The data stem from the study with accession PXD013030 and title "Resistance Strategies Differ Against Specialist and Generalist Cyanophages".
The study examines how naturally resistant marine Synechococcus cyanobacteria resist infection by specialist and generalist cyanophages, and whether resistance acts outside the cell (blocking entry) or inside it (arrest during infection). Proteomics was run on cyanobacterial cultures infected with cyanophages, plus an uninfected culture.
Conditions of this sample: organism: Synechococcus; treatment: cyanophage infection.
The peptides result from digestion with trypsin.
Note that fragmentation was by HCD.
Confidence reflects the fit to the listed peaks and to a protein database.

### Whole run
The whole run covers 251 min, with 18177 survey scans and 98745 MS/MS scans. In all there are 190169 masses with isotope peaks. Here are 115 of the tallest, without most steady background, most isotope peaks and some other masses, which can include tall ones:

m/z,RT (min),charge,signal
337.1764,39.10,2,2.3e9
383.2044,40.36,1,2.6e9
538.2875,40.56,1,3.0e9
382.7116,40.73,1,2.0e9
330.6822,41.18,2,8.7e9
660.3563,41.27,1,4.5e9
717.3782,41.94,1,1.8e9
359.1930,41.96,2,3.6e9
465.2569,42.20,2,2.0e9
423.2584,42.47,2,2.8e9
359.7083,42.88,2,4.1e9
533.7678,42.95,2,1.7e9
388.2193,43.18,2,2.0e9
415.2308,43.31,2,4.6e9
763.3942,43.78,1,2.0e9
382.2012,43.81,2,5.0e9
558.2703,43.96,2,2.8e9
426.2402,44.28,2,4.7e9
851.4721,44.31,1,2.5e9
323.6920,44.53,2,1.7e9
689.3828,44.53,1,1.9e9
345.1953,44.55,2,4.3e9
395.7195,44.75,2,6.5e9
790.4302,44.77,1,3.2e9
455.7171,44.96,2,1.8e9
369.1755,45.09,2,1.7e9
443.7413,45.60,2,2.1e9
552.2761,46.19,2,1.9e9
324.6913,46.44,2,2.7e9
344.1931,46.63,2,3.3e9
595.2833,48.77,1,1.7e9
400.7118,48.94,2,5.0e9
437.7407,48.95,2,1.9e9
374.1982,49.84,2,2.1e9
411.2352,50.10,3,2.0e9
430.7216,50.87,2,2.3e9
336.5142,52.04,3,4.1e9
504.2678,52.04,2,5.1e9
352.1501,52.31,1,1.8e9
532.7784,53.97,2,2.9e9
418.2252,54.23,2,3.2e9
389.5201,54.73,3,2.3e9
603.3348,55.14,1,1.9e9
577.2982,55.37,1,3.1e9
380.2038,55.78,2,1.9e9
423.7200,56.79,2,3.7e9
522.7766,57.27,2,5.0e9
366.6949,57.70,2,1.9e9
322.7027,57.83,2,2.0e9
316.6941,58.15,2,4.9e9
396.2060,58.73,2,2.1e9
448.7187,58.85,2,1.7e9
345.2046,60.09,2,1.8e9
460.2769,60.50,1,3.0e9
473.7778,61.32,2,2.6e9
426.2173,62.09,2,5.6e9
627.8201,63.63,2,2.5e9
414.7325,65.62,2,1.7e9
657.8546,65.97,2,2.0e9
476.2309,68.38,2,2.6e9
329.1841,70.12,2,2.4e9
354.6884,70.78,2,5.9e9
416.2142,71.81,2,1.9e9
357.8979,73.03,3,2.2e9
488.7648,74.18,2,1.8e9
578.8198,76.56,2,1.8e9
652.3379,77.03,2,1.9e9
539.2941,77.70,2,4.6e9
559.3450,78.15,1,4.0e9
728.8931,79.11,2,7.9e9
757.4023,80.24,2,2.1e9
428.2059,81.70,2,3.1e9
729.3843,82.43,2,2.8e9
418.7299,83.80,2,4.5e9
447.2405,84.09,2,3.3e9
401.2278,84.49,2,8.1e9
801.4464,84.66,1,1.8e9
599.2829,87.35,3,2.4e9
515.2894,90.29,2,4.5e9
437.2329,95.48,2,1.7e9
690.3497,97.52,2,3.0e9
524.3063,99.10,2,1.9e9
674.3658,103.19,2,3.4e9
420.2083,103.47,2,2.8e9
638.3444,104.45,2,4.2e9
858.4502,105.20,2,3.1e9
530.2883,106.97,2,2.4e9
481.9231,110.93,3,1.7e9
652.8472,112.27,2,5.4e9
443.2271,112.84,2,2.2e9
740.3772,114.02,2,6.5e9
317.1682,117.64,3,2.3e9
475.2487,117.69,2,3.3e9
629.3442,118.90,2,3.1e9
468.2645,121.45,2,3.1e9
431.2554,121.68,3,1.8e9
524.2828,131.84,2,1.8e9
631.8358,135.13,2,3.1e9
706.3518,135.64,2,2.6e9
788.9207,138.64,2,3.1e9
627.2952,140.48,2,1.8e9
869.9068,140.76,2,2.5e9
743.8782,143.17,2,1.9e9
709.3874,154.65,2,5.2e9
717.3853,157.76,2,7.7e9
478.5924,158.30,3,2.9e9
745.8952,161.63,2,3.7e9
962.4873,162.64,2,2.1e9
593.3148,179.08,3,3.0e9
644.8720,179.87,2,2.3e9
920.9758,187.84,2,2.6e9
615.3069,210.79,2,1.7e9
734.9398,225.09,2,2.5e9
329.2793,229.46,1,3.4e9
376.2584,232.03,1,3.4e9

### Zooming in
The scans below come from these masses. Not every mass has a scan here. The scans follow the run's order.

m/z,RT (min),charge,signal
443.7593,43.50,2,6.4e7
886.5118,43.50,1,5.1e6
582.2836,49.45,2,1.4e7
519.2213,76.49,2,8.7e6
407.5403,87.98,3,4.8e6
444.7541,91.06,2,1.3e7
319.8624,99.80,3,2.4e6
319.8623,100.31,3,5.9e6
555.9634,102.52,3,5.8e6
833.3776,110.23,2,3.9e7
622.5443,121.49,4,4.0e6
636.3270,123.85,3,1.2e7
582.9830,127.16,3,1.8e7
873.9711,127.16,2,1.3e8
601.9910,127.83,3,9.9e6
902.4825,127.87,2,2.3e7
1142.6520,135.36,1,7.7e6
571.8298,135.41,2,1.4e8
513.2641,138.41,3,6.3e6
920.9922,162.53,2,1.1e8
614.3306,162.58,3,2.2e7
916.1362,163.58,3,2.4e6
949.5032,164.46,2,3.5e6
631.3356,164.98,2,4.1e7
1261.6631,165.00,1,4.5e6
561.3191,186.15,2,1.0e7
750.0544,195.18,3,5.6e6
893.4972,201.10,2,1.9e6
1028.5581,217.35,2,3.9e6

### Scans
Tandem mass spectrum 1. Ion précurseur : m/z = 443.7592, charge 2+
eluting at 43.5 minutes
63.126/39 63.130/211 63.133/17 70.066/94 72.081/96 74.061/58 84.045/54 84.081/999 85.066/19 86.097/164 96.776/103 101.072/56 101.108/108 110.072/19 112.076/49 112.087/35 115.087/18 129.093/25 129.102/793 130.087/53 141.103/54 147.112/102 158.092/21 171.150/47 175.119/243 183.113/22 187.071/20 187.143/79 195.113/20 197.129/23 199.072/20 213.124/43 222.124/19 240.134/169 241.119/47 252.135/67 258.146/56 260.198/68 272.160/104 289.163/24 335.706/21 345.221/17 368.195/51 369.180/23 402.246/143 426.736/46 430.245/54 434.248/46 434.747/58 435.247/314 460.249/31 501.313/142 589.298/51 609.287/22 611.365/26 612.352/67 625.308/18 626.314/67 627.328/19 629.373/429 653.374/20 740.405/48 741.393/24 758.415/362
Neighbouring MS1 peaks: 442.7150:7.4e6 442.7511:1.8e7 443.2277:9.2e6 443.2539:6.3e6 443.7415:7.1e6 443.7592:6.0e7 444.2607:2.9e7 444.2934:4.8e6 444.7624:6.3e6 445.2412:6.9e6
Candidate sequences: {"KEQVLNR": "confident"}
Annotated peaks:
immonium V	72.081
immonium E-H2O	84.045
immonium K-NH3	84.081
immonium L/I	86.097
immonium Q	101.072
a1	101.108
immonium R-NH3	112.087
y1-NH3	158.092
y1	175.119
b2-H2O	240.134
b2-NH3	241.119
b2	258.146
y2	289.163
b3-H2O	368.195
b3-NH3	369.180
y3	402.246
precursor-NH3++	435.247
y4	501.313
y5-NH3	612.352
y5	629.373
y6-H2O	740.405
y6-NH3	741.393
y6	758.415

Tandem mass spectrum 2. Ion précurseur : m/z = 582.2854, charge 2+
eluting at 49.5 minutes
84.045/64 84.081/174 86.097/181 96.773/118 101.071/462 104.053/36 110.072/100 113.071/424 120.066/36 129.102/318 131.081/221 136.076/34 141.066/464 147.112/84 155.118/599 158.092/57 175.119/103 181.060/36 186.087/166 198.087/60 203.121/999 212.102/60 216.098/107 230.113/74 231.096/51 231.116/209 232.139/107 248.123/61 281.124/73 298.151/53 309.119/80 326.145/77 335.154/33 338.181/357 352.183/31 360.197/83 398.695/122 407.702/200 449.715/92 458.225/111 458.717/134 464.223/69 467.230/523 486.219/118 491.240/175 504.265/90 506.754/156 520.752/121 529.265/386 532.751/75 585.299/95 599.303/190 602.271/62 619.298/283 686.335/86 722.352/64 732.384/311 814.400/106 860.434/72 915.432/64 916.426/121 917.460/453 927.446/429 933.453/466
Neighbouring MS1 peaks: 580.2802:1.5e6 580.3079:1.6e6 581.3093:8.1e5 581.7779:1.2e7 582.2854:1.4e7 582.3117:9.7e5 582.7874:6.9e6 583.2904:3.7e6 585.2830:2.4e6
Candidate sequences: {"VMPNHHLSQT": "confident"}
Annotated peaks:
immonium Q-NH3	84.045
immonium L/I	86.097
immonium Q	101.071
immonium M	104.053
immonium H	110.072
y1	120.066
a2	203.121
y2-H2O	230.113
y2-NH3	231.096
b2	231.116
y2	248.123
y3	335.154
internal HLS	338.181
b8-H2O++	449.715
y8-H2O++	458.225
y8++	467.230
internal PNHH	486.219
y9++	532.751
y5	585.299
internal PNHHL	599.303
internal PNHHLS	686.335
y6	722.352
y8-H2O	915.432
y8-NH3	916.426
y8	933.453

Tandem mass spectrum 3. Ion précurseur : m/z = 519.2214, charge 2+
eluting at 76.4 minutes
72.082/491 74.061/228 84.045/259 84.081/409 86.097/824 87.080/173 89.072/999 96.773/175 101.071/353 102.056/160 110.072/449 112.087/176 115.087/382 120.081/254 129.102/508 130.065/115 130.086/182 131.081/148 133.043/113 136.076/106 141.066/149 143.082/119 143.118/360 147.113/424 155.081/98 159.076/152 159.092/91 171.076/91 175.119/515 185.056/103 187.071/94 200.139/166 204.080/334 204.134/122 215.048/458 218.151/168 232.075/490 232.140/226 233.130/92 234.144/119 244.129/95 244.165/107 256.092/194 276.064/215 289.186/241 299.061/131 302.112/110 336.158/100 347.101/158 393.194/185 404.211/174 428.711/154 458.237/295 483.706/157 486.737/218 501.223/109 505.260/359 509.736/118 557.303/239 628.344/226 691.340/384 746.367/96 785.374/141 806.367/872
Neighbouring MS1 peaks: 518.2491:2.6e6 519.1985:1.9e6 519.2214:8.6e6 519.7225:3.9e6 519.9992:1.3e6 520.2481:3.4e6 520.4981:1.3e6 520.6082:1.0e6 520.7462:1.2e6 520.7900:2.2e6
Candidate sequences: {"AC[Carbamidomethyl]DWTDAAK": "confident"}
Annotated peaks:
immonium T	74.061
immonium K-NH3	84.081
y1-H2O	129.102
y1-NH3	130.086
immonium C(cam)	133.043
y1	147.113
immonium W	159.092
y2-H2O	200.139
a2	204.080
y2	218.151
b2	232.075
y5-H2O++	244.129
y3	289.186
b3	347.101
y4	404.211
y8++	483.706
y5	505.260
y6	691.340
y7	806.367

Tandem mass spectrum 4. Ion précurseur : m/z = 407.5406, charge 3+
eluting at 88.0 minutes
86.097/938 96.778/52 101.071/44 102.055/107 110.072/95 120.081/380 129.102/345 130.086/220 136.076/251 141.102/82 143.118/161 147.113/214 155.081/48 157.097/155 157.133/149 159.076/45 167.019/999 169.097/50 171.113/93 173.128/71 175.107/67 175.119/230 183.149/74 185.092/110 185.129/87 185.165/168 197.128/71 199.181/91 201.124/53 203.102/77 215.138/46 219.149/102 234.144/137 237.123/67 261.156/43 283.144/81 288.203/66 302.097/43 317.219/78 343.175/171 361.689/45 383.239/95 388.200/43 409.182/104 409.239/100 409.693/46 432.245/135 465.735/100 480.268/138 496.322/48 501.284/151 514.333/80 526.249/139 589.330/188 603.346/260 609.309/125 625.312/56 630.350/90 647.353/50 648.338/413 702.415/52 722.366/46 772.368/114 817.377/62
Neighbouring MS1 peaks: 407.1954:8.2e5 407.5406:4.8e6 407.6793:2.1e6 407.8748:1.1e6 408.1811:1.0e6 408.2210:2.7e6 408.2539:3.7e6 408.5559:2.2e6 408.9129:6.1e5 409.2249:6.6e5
Candidate sequences: {"TTVFYEAPHR": "confident"}
Annotated peaks:
immonium E	102.055
immonium H	110.072
immonium F	120.081
immonium Y	136.076
a2	175.107
y1	175.119
b2-H2O	185.092
b2	203.102
y4	480.268
y5	609.309
y6	772.368

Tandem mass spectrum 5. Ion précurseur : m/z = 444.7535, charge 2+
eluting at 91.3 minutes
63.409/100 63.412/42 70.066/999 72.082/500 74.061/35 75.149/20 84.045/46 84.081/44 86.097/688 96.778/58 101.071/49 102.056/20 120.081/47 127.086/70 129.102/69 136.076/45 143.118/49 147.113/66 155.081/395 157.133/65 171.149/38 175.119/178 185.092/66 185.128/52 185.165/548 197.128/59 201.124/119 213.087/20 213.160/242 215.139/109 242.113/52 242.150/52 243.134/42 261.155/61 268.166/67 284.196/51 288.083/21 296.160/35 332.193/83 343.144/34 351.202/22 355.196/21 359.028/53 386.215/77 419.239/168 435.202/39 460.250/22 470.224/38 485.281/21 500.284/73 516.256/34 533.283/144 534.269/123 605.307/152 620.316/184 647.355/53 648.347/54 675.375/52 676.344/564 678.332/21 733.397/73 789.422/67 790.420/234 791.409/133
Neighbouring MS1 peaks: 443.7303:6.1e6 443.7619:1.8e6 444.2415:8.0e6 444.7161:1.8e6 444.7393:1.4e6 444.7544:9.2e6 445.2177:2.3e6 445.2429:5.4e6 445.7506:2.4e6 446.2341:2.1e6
Candidate sequences: {"VLAAVMER": "confident"}
Annotated peaks:
immonium V	72.082
immonium E-H2O	84.045
immonium L/I	86.097
immonium E	102.056
internal LA-CO	157.133
y1	175.119
internal LA	185.128
a2	185.165
b2	213.160
internal AAV	242.150
b3	284.196
y7-H2O++	386.215
y3	435.202
y4-H2O	516.256
y4	534.269
y5	605.307
y6	676.344
y7	789.422

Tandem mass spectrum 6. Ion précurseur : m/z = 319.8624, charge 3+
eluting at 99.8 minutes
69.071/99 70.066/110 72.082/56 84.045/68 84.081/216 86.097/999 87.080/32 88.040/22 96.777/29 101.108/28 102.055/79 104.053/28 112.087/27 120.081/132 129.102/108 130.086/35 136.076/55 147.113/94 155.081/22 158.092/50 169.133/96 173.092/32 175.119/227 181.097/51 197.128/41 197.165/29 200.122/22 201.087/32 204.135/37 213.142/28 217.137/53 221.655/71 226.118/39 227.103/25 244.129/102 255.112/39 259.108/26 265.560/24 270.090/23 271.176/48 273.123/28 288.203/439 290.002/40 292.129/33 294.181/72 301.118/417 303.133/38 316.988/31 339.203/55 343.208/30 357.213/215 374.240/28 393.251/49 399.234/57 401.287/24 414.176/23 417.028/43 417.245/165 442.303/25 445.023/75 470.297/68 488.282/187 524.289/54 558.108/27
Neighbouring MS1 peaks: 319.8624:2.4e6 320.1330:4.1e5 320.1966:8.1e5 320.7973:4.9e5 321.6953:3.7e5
Candidate sequences: {"KDLIAEIR": "confident"}
Annotated peaks:
immonium E-H2O	84.045
immonium K-NH3	84.081
immonium L/I	86.097
immonium D	88.040
a1	101.108
immonium E	102.055
immonium R-NH3	112.087
y1-NH3	158.092
internal AE-CO	173.092
y1	175.119
y3-H2O++	200.122
internal AE	201.087
b2-H2O	226.118
b2-NH3	227.103
b2	244.129
y2	288.203
b3-H2O	339.203
b3	357.213
y3-H2O	399.234
y3	417.245
a4	442.303
b4	470.297
y4	488.282

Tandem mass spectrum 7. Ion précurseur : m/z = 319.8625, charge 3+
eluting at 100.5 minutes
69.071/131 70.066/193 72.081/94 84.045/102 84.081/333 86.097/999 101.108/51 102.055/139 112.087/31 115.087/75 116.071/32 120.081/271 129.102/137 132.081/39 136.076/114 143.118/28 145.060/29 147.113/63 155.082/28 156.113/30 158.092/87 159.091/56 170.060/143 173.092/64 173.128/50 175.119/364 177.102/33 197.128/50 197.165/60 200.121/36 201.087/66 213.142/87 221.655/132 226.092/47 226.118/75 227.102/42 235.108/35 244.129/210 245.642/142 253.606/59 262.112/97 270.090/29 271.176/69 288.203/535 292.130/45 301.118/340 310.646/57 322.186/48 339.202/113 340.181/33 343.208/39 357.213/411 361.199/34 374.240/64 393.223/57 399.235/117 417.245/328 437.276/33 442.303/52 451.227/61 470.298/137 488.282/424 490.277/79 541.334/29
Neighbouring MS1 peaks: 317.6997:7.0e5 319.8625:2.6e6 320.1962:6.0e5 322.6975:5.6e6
Same precursor as scan 6. The peaks in common include scan 6's b2, b3, b4, y1, y2, y3 and y4.
Candidate sequences: {"KDLIAEIR": "confident"}
Annotated peaks:
immonium E-H2O	84.045
immonium K-NH3	84.081
immonium L/I	86.097
a1	101.108
immonium E	102.055
immonium R-NH3	112.087
y1-NH3	158.092
internal AE-CO	173.092
y1	175.119
y3-H2O++	200.121
internal AE	201.087
b2-H2O	226.118
b2-NH3	227.102
b2	244.129
y2	288.203
b3-H2O	339.202
b3	357.213
y3-H2O	399.235
y3	417.245
a4	442.303
b4	470.298
y4	488.282
b5	541.334

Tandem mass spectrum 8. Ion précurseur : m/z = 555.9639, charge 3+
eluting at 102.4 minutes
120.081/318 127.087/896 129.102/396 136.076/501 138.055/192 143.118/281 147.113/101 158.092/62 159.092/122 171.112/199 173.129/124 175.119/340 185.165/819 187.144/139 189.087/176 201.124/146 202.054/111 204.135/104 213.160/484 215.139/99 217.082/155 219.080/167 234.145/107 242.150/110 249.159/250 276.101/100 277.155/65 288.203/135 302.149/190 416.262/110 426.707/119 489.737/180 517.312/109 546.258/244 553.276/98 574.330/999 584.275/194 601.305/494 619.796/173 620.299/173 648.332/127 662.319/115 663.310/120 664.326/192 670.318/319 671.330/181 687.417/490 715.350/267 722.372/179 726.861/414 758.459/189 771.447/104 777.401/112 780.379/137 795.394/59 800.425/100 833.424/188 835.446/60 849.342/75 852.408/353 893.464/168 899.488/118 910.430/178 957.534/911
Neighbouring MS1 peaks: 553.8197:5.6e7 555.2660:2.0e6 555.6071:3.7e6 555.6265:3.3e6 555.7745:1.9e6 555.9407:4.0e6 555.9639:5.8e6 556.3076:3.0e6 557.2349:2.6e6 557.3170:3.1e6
Candidate sequences: {"LVITASEVHNPASGGGR picked at isotope +1": "confident"}
Annotated peaks:
y1-NH3	158.092
y1	175.119
a2	185.165
b2	213.160
y9++	426.707
y12++	584.275
y7	601.305
y13++	619.796
y13++ M+1	620.299
y14++	670.318
y8	715.350
y15++	726.861
y9	852.408

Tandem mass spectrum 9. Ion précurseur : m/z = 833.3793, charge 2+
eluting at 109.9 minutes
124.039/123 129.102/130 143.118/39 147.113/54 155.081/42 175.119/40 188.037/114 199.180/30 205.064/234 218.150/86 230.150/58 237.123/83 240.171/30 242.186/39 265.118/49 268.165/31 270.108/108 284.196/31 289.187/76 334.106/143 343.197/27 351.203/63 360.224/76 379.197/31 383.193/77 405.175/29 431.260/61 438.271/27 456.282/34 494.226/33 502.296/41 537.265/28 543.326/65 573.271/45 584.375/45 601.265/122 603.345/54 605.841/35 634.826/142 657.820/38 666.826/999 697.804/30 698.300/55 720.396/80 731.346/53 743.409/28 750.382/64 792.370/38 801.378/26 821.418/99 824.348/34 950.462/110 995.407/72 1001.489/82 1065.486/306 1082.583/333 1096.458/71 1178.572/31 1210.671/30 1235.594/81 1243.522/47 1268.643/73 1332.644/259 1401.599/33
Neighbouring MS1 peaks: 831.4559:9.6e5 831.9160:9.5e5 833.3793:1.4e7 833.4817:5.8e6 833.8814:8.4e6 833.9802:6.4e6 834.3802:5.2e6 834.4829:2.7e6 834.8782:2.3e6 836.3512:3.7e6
Candidate sequences: {"GM[Oxidation]EPGIDEAM[Oxidation]TAAAAAK": "confident"}
Annotated peaks:
y1-H2O	129.102
y1	147.113
internal PG	155.081
b2	205.064
y2	218.150
internal PGI	268.165
b3-CH4SO	270.108
y3	289.187
b3	334.106
y4-NH3	343.197
y4	360.224
internal PGID	383.193
y5	431.260
y6	502.296
b6-CH4SO	537.265
a6	573.271
b6	601.265
y7	603.345
y14-CH4SO++	634.826
y14-H2O++	657.820
y14++	666.826
y15++	731.346
y8	750.382
precursor-CH4SO++	801.378
y9	821.418
y10	950.462
y11-CH4SO	1001.489
y11	1065.486
y12	1178.572
y13	1235.594
y14-CH4SO	1268.643
y14	1332.644
Probable second peptide in the scan: LIGATKPLEAEPGTIR, charge 2, m/z 833.48; its peaks: y1 175.119, b3 284.196, b5 456.282, y5 543.326, b6 584.375, y7 743.409, y10 1082.583, y11 1210.671

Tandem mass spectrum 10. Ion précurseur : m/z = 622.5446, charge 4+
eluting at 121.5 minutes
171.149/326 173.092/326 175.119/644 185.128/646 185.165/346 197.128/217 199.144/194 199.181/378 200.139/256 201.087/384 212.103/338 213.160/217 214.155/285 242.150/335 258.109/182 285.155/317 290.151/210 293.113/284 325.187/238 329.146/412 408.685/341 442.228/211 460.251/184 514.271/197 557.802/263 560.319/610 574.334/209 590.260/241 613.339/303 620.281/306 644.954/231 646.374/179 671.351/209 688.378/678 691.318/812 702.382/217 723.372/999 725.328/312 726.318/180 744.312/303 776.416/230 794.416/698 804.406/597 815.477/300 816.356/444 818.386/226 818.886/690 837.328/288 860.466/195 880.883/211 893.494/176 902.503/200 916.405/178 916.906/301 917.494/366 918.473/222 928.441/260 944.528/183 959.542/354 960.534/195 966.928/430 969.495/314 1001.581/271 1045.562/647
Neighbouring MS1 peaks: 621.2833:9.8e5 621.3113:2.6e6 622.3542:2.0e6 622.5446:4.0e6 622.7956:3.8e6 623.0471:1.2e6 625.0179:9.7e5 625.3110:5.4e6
Candidate sequences: {"LAEAGLTAYNHNLDTSPEHYDR": "probable"}
Annotated peaks:
y1	175.119
b2	185.128
y6++	408.685
b5	442.228
y4	590.260
y16+++	644.954
y19+++	725.328
y6	816.356
y14++	880.883
y15++	916.405
y15++ M+1	916.906
y16++	966.928

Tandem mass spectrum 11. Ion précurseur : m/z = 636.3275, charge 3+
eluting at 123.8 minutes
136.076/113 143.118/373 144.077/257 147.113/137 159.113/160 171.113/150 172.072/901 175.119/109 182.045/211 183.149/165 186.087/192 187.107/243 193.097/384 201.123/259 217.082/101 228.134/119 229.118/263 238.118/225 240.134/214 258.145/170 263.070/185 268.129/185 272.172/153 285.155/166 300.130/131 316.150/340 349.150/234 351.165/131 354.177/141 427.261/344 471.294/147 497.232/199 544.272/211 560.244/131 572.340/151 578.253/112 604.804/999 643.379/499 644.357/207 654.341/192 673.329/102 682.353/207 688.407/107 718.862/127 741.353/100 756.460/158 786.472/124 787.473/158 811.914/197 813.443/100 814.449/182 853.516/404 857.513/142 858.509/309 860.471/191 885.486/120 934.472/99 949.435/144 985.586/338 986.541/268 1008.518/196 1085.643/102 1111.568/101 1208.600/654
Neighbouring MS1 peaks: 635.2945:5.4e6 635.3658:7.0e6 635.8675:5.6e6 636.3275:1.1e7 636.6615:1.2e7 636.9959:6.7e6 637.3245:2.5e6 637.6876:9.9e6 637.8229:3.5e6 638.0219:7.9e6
Candidate sequences: {"[Carbamidomethyl]-GGISVEVPAGLEHNQSQK": "unlikely"}
Annotated peaks:
a2	144.077
y1	147.113
b2	172.072
y2-NH3	258.145
b3	285.155
internal SVE	316.150
b4-H2O	354.177
y11++	604.804
y12++	654.341
y13++	718.862
y15++	811.914
y11	1208.600

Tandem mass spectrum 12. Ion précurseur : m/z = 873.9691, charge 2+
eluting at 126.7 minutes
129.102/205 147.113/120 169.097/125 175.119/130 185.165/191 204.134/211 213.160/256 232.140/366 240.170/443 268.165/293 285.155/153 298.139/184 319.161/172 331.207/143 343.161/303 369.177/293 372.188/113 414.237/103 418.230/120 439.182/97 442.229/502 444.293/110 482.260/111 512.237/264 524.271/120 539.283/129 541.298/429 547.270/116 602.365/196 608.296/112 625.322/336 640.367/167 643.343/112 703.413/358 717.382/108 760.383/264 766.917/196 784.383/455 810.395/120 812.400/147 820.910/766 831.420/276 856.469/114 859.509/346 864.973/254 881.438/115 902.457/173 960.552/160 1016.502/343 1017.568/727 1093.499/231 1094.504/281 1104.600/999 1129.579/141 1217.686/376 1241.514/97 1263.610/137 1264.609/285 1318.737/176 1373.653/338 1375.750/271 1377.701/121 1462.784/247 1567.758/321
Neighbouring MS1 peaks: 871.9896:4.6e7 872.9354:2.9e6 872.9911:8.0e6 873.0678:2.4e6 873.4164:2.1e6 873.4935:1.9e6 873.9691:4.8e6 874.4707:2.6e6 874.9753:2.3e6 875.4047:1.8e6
Candidate sequences: {"VGQSGTLSGTGVTGTLVGR": "confident"}
Annotated peaks:
a2	129.102
y1	175.119
y2	232.140
b3	285.155
y3	331.207
b4	372.188
y4	444.293
y6	602.365
b7-H2O	625.322
b7	643.343
y7	703.413
y9	859.509
precursor-H2O++	864.973
y10	960.552
y11	1017.568
y12	1104.600
y13	1217.686
y14	1318.737
y15	1375.750
y16	1462.784

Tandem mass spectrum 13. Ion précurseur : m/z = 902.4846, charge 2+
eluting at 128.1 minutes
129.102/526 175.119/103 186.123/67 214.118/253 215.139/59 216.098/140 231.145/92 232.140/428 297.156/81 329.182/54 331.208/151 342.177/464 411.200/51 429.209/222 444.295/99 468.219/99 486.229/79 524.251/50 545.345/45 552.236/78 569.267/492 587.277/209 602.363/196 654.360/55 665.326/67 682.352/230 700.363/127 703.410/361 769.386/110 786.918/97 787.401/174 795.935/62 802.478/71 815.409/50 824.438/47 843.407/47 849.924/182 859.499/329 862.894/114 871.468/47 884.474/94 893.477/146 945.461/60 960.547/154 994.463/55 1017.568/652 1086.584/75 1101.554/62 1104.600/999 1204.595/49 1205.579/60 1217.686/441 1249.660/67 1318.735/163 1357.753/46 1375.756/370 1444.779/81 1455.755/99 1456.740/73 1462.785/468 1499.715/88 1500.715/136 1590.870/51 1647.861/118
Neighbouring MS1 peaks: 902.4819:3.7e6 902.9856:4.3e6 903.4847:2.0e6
Compared with scan 12, this peptide measures about 57.03 Da heavier. Shared peaks include scan 12's y9, y10, y11, y12, y13, y14, y15 and y16. Shifted by that mass: scan 12's b3 to 342.177, b4 to 429.209, b7 to 700.363.
Candidate sequences: {"[Carbamidomethyl]-VGQSGTLSGTGVTGTLVGR": "probable"}
Annotated peaks:
a1	129.102
y1	175.119
a2	186.123
b2	214.118
internal TL	215.139
internal QS	216.098
y2	232.140
y3	331.208
b3	342.177
b4-H2O	411.200
b4	429.209
y4	444.295
b5-H2O	468.219
b5	486.229
y5	545.345
b6-H2O	569.267
b6	587.277
y6	602.363
b7-H2O	682.352
b7	700.363
y7	703.410
b8-H2O	769.386
y17-H2O++	786.918
b8	787.401
y8	802.478
y18++	824.438
y9	859.499
precursor-H2O++	893.477
b10	945.461
y10	960.547
y11	1017.568
y12-H2O	1086.584
b12	1101.554
y12	1104.600
y13	1217.686
y14	1318.735
y15-H2O	1357.753
y15	1375.756
y16-H2O	1444.779
b16-H2O	1455.755
b16-NH3	1456.740
y16	1462.785
y18	1647.861

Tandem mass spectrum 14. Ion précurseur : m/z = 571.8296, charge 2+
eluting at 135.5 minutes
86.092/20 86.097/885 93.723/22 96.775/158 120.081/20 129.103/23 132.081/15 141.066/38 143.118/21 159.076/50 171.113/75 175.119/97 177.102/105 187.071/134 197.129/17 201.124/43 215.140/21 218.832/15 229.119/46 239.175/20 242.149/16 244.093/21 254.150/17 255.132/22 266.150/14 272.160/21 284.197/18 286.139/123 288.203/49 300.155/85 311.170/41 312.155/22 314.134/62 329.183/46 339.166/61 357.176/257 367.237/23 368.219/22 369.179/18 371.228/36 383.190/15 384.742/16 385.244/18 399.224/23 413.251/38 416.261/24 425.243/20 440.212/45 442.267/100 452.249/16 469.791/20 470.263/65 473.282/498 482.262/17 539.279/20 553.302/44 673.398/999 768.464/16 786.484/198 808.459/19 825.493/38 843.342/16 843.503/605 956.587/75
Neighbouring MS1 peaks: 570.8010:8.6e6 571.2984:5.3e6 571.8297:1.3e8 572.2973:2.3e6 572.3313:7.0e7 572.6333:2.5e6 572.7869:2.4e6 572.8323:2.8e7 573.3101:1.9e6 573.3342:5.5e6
Candidate sequences: {"ADLGLTVGQIR": "confident"}
Annotated peaks:
immonium L/I	86.097
internal LG-CO	143.118
a2	159.076
internal LG	171.113
y1	175.119
b2	187.071
internal LT-H2O	197.129
internal TV	201.124
internal LT	215.140
internal DL	229.119
internal QI	242.149
a3	272.160
internal LGL	284.197
internal DLG	286.139
y2	288.203
b3	300.155
a4	329.183
b4-H2O	339.166
b4	357.176
internal GLTV	371.228
y7-H2O++	384.742
internal LGLT	385.244
internal DLGL	399.224
y8-H2O++	413.251
y3	416.261
a5	442.267
b5-H2O	452.249
y9-H2O++	469.791
b5	470.263
y4	473.282
b6-H2O	553.302
y6	673.398
y7	786.484
y8-H2O	825.493
y8	843.503
y9	956.587

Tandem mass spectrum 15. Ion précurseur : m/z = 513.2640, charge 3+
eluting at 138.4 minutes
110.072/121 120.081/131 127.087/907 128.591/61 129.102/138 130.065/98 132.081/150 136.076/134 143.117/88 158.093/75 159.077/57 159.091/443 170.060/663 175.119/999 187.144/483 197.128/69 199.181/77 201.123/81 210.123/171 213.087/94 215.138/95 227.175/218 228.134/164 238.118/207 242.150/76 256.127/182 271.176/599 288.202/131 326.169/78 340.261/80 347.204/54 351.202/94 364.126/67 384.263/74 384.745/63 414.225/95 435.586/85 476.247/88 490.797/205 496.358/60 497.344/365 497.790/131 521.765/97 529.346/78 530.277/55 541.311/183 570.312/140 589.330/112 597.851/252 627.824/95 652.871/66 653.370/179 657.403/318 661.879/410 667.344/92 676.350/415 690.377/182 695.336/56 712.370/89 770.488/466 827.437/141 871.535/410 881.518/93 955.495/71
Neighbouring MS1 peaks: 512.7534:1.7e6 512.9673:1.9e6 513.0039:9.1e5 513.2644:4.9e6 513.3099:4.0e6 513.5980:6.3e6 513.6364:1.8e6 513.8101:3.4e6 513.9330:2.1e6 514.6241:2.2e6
Candidate sequences: {"WPDLAQHTLEATR": "confident"}
Annotated peaks:
immonium H	110.072
y1-NH3	158.093
immonium W	159.091
y1	175.119
internal PDL	326.169
y3	347.204
y7++	414.225
y4	476.247
y10++	570.312
y5	589.330
y11++	627.824
y12-H2O++	667.344
y12++	676.350
y6	690.377
y7	827.437
y8	955.495

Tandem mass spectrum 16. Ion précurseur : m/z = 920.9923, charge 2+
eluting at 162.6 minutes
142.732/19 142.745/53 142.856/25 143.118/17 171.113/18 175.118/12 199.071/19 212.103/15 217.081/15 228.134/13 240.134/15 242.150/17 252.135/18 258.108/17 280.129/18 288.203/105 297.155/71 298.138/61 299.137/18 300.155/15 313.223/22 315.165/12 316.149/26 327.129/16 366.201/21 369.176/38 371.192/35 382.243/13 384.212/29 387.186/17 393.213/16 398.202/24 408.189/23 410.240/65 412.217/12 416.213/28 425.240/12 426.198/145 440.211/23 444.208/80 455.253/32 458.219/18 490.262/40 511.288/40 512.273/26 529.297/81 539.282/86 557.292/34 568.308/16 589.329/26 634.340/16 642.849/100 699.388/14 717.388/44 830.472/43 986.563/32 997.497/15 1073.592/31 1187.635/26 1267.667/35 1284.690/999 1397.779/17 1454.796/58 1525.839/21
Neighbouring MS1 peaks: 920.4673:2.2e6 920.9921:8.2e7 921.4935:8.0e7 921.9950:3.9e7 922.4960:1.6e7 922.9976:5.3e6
Candidate sequences: {"ESVAGIPNSGVIQVSDLR": "confident"}
Annotated peaks:
internal VA-CO	143.118
internal VA	171.113
y1	175.118
b2-H2O	199.071
internal PN	212.103
b2	217.081
internal QV	228.134
internal IQ	242.150
y2	288.203
internal QVS-H2O	297.155
b3-H2O	298.138
internal PNS	299.137
internal QVS	315.165
b3	316.149
b4-H2O	369.176
b4	387.186
internal IPNS	412.217
a5	416.213
b5-H2O	426.198
b5	444.208
y4	490.262
a6	529.297
b6-H2O	539.282
b6	557.292
internal PNSGVI	568.308
y5	589.329
y12-NH3++	634.340
y12++	642.849
y13++	699.388
y6	717.388
y7	830.472
y9	986.563
y10	1073.592
y11	1187.635
y12-NH3	1267.667
y12	1284.690
y13	1397.779
y14	1454.796
y15	1525.839

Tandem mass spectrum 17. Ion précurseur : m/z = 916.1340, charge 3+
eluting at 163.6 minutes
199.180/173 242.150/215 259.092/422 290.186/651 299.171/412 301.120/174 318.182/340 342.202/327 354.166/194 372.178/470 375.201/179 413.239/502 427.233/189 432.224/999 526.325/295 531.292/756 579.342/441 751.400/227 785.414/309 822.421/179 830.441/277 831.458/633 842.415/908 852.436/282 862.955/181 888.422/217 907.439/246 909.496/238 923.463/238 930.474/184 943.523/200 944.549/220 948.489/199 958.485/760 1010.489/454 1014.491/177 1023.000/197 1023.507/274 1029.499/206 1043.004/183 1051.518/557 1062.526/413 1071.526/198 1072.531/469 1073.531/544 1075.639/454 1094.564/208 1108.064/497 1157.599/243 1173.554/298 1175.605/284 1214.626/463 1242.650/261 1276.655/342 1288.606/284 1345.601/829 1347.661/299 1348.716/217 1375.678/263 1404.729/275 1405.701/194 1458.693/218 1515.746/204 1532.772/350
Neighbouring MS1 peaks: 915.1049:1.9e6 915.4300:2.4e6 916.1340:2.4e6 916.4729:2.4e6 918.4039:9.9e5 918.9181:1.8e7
Candidate sequences: {"MLDAFSRAAVSADSSGSFIGGGELASLK picked at isotope +2": "possible"}
Annotated peaks:
y9	831.458
y10	944.549
b21++	1014.491
b22++	1043.004
b10	1062.526
y24++	1157.599

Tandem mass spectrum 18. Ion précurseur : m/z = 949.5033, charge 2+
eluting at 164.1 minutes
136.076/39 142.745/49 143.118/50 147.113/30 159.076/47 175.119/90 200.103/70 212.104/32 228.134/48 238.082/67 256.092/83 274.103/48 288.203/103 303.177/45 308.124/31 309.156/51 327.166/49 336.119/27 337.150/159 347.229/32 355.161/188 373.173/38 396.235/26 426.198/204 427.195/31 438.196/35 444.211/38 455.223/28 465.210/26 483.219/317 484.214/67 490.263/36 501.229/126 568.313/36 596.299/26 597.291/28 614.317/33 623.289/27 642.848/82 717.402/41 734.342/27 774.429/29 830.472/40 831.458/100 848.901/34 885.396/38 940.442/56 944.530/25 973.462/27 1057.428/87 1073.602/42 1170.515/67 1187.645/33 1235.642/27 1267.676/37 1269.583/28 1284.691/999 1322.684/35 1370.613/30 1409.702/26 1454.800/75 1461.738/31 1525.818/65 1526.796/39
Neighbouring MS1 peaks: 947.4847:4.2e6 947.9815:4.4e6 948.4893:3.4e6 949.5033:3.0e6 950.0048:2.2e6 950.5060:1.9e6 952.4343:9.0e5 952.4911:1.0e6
Candidate sequences: {"E[Carbamidomethyl]SVAGIPNSGVIQVSDLR": "possible", "[Carbamidomethyl]-ESVAGIPNSGVIQVSDLR": "unlikely"}
The fragments leave the site open.
Annotated peaks under the best match:
a1	159.076
y1	175.119
internal PN	212.104
internal QV	228.134
b2-H2O	256.092
b2	274.103
y2	288.203
b3-H2O	355.161
b3	373.173
b4-H2O	426.198
b4	444.211
internal PNSGV	455.223
b5-H2O	483.219
y4	490.263
b5	501.229
internal PNSGVI	568.313
b6-H2O	596.299
b6	614.317
y12++	642.848
y6	717.402
y7	830.472
y10	1073.602
y11	1187.645
y12-NH3	1267.676
y12	1284.691
y14	1454.800
y15	1525.818

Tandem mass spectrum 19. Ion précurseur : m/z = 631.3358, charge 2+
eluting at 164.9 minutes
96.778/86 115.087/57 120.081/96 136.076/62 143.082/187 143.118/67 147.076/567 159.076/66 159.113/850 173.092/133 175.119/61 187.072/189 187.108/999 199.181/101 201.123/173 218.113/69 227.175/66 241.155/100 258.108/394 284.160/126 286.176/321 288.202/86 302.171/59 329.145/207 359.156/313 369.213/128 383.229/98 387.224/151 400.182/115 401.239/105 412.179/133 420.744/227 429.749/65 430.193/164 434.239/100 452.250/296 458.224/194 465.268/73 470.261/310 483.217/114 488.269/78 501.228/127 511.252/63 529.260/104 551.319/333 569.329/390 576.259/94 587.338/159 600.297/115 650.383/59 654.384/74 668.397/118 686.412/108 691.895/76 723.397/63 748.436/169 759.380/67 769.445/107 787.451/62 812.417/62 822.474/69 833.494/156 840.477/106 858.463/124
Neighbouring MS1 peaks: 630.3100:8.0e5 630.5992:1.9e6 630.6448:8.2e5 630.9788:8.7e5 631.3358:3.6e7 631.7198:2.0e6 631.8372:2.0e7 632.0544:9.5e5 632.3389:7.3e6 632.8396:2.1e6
Candidate sequences: {"SVVTTVVTAADAAG": "confident"}
Annotated peaks:
internal AA-CO	115.087
internal AA	143.082
y2	147.076
internal AD-CO	159.076
a2	159.113
internal TA	173.092
internal AD	187.072
b2	187.108
internal VT	201.123
y3	218.113
internal AAD	258.108
internal VTT-H2O	284.160
b3	286.176
internal VTT	302.171
internal AADA	329.145
internal TAAD	359.156
b4-H2O	369.213
b4	387.224
internal VVTT	401.239
b5-H2O	470.261
b5	488.269
b6-H2O	569.329
y7	576.259
b6	587.338
b7-H2O	668.397
b7	686.412
b8-H2O	769.445
b8	787.451
b9-H2O	840.477

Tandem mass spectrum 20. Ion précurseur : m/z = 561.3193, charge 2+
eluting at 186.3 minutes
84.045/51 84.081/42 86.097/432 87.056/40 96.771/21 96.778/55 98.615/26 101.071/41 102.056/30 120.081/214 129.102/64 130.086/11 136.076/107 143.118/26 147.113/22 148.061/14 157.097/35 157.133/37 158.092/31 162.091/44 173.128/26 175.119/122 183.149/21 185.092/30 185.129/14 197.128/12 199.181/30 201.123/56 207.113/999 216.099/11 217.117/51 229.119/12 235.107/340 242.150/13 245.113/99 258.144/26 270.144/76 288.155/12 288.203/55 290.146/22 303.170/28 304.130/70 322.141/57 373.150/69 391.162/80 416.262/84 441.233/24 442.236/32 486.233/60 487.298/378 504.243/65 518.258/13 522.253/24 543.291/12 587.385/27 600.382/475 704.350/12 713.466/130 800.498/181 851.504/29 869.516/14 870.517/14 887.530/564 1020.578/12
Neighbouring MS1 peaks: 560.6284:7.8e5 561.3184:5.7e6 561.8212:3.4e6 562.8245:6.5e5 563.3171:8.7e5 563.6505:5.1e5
Candidate sequences: {"SFSSLIAQLR": "confident"}
Annotated peaks:
immonium Q-NH3	84.045
immonium L/I	86.097
immonium Q	101.071
immonium F	120.081
internal IA-CO	157.133
y1-NH3	158.092
internal SL-CO	173.128
y1	175.119
internal IA	185.129
internal SL	201.123
a2	207.113
b2	235.107
internal QL	242.150
internal SSL-H2O	270.144
internal SSL	288.155
y2	288.203
b3-H2O	304.130
b3	322.141
b4-H2O	391.162
y3	416.262
y4	487.298
b5-H2O	504.243
b5	522.253
y5	600.382
y6	713.466
y7	800.498
y8-H2O	869.516
y8-H2O M+1	870.517
y8	887.530

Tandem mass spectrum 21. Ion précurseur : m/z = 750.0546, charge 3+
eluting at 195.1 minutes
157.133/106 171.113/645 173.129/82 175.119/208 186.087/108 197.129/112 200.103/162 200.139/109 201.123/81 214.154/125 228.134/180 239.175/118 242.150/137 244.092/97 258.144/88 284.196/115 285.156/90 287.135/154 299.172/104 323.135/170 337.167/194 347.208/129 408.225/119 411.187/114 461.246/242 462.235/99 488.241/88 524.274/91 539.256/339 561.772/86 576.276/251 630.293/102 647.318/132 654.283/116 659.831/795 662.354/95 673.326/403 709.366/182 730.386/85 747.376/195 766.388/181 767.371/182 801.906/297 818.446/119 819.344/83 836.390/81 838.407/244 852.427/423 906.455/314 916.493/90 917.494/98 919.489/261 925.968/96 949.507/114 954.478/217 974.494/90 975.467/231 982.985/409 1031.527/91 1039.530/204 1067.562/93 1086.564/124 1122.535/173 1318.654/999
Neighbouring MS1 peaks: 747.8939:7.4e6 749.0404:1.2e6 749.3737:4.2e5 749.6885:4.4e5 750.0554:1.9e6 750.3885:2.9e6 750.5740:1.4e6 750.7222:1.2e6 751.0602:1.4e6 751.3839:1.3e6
Candidate sequences: {"AVLGGFTANVPVFHAIDGSGYR": "confident"}
Annotated peaks:
b2	171.113
y1	175.119
internal AN	186.087
internal VP	197.129
internal LGG	228.134
b3	284.196
internal ANV	285.156
internal TAN	287.135
y9++	488.241
y5	539.256
y10++	561.772
y6	654.283
y12++	659.831
y13++	709.366
y14++	766.388
y7	767.371
y15++	801.906
y8	838.407
y16++	852.427
y17++	925.968
y18++	954.478
y9	975.467
y19++	982.985
y20++	1039.530
y10	1122.535
y12	1318.654

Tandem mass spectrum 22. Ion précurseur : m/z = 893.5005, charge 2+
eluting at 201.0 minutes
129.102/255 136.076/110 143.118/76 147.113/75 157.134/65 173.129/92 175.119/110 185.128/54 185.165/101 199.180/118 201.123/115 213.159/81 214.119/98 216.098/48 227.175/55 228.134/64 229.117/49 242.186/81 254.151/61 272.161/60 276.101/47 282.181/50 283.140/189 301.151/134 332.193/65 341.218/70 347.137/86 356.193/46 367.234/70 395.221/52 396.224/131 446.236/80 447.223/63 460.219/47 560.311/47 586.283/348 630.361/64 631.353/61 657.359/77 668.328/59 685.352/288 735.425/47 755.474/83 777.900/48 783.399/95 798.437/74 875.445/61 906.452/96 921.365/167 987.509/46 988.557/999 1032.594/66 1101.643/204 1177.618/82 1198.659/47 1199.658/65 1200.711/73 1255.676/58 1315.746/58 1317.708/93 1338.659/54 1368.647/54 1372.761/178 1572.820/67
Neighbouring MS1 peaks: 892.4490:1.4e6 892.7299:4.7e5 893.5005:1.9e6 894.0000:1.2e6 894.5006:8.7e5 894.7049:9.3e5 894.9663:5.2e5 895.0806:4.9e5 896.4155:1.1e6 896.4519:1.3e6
Candidate sequences: {"[Carbamidomethyl]-VGSIGDVIPGVQTFALR": "likely"}
Annotated peaks:
a1	129.102
internal AL-CO	157.134
internal SI-CO	173.129
y1	175.119
internal AL	185.128
internal VI-CO	185.165
internal SI	201.123
internal VI	213.159
b2	214.119
internal VQ	228.134
internal PGV	254.151
b3-H2O	283.140
b3	301.151
internal VIPG	367.234
b4-H2O	396.224
b6	586.283
a7	657.359
b7	685.352
b8	798.437
y9	988.557
y10	1101.643
y11	1200.711
y12	1315.746
y13	1372.761

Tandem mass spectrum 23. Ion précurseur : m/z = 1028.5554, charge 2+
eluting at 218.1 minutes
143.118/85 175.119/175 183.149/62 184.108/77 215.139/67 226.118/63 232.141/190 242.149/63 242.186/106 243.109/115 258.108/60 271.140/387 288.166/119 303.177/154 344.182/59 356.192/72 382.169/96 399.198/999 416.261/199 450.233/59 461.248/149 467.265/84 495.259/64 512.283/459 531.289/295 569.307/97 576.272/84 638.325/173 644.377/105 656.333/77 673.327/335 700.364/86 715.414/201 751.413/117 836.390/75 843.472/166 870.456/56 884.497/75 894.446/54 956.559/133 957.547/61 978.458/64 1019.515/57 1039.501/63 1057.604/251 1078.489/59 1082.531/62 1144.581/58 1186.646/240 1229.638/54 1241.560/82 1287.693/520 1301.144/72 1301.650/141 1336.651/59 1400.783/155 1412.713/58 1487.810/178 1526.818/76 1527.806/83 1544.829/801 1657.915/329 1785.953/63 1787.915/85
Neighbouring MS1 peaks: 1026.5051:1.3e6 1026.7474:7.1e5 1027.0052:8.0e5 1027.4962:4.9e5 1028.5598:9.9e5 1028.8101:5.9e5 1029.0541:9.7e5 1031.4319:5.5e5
Candidate sequences: {"[Carbamidomethyl]-VNQIGSLTETLQAIDLAGR": "likely"}
Annotated peaks:
y1	175.119
internal LT	215.139
y2	232.141
internal QI	242.149
internal NQ	243.109
b2	271.140
y3	303.177
internal LTE	344.182
internal NQI	356.192
b3-NH3	382.169
b3	399.198
y4	416.261
b4-NH3	495.259
b4	512.283
y5	531.289
b5	569.307
b6-H2O	638.325
y6	644.377
b6	656.333
y7	715.414
b7-H2O	751.413
y8	843.472
b8	870.456
y17-H2O++	884.497
y9	956.559
y10	1057.604
y11	1186.646
y12	1287.693
y13	1400.783
y14	1487.810
y15-H2O	1526.818
y15-NH3	1527.806
y15	1544.829
y16	1657.915
y17	1785.953

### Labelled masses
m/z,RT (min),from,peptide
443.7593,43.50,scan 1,KEQVLNR
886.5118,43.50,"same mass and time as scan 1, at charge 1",KEQVLNR
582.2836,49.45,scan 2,VMPNHHLSQT
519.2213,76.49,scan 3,AC[Carbamidomethyl]DWTDAAK
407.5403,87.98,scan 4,TTVFYEAPHR
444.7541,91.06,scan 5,VLAAVMER
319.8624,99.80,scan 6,KDLIAEIR
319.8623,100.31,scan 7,KDLIAEIR
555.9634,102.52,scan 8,LVITASEVHNPASGGGR picked at isotope +1
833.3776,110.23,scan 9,GM[Oxidation]EPGIDEAM[Oxidation]TAAAAAK
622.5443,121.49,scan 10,LAEAGLTAYNHNLDTSPEHYDR
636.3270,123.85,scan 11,[Carbamidomethyl]-GGISVEVPAGLEHNQSQK (only a guess)
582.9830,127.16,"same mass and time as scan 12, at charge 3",VGQSGTLSGTGVTGTLVGR
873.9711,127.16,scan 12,VGQSGTLSGTGVTGTLVGR
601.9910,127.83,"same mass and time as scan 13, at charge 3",[Carbamidomethyl]-VGQSGTLSGTGVTGTLVGR
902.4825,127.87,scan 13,[Carbamidomethyl]-VGQSGTLSGTGVTGTLVGR
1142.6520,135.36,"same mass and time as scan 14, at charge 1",ADLGLTVGQIR
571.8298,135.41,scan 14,ADLGLTVGQIR
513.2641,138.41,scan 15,WPDLAQHTLEATR
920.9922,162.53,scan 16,ESVAGIPNSGVIQVSDLR
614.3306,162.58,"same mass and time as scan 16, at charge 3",ESVAGIPNSGVIQVSDLR
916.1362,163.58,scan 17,MLDAFSRAAVSADSSGSFIGGGELASLK picked at isotope +2 (uncertain)
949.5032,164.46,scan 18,E[Carbamidomethyl]SVAGIPNSGVIQVSDLR (only a guess)
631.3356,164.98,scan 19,SVVTTVVTAADAAG
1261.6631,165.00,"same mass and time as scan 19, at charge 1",SVVTTVVTAADAAG
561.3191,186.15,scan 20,SFSSLIAQLR
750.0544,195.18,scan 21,AVLGGFTANVPVFHAIDGSGYR
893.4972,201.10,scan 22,[Carbamidomethyl]-VGSIGDVIPGVQTFALR (uncertain)
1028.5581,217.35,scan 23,[Carbamidomethyl]-VNQIGSLTETLQAIDLAGR (uncertain)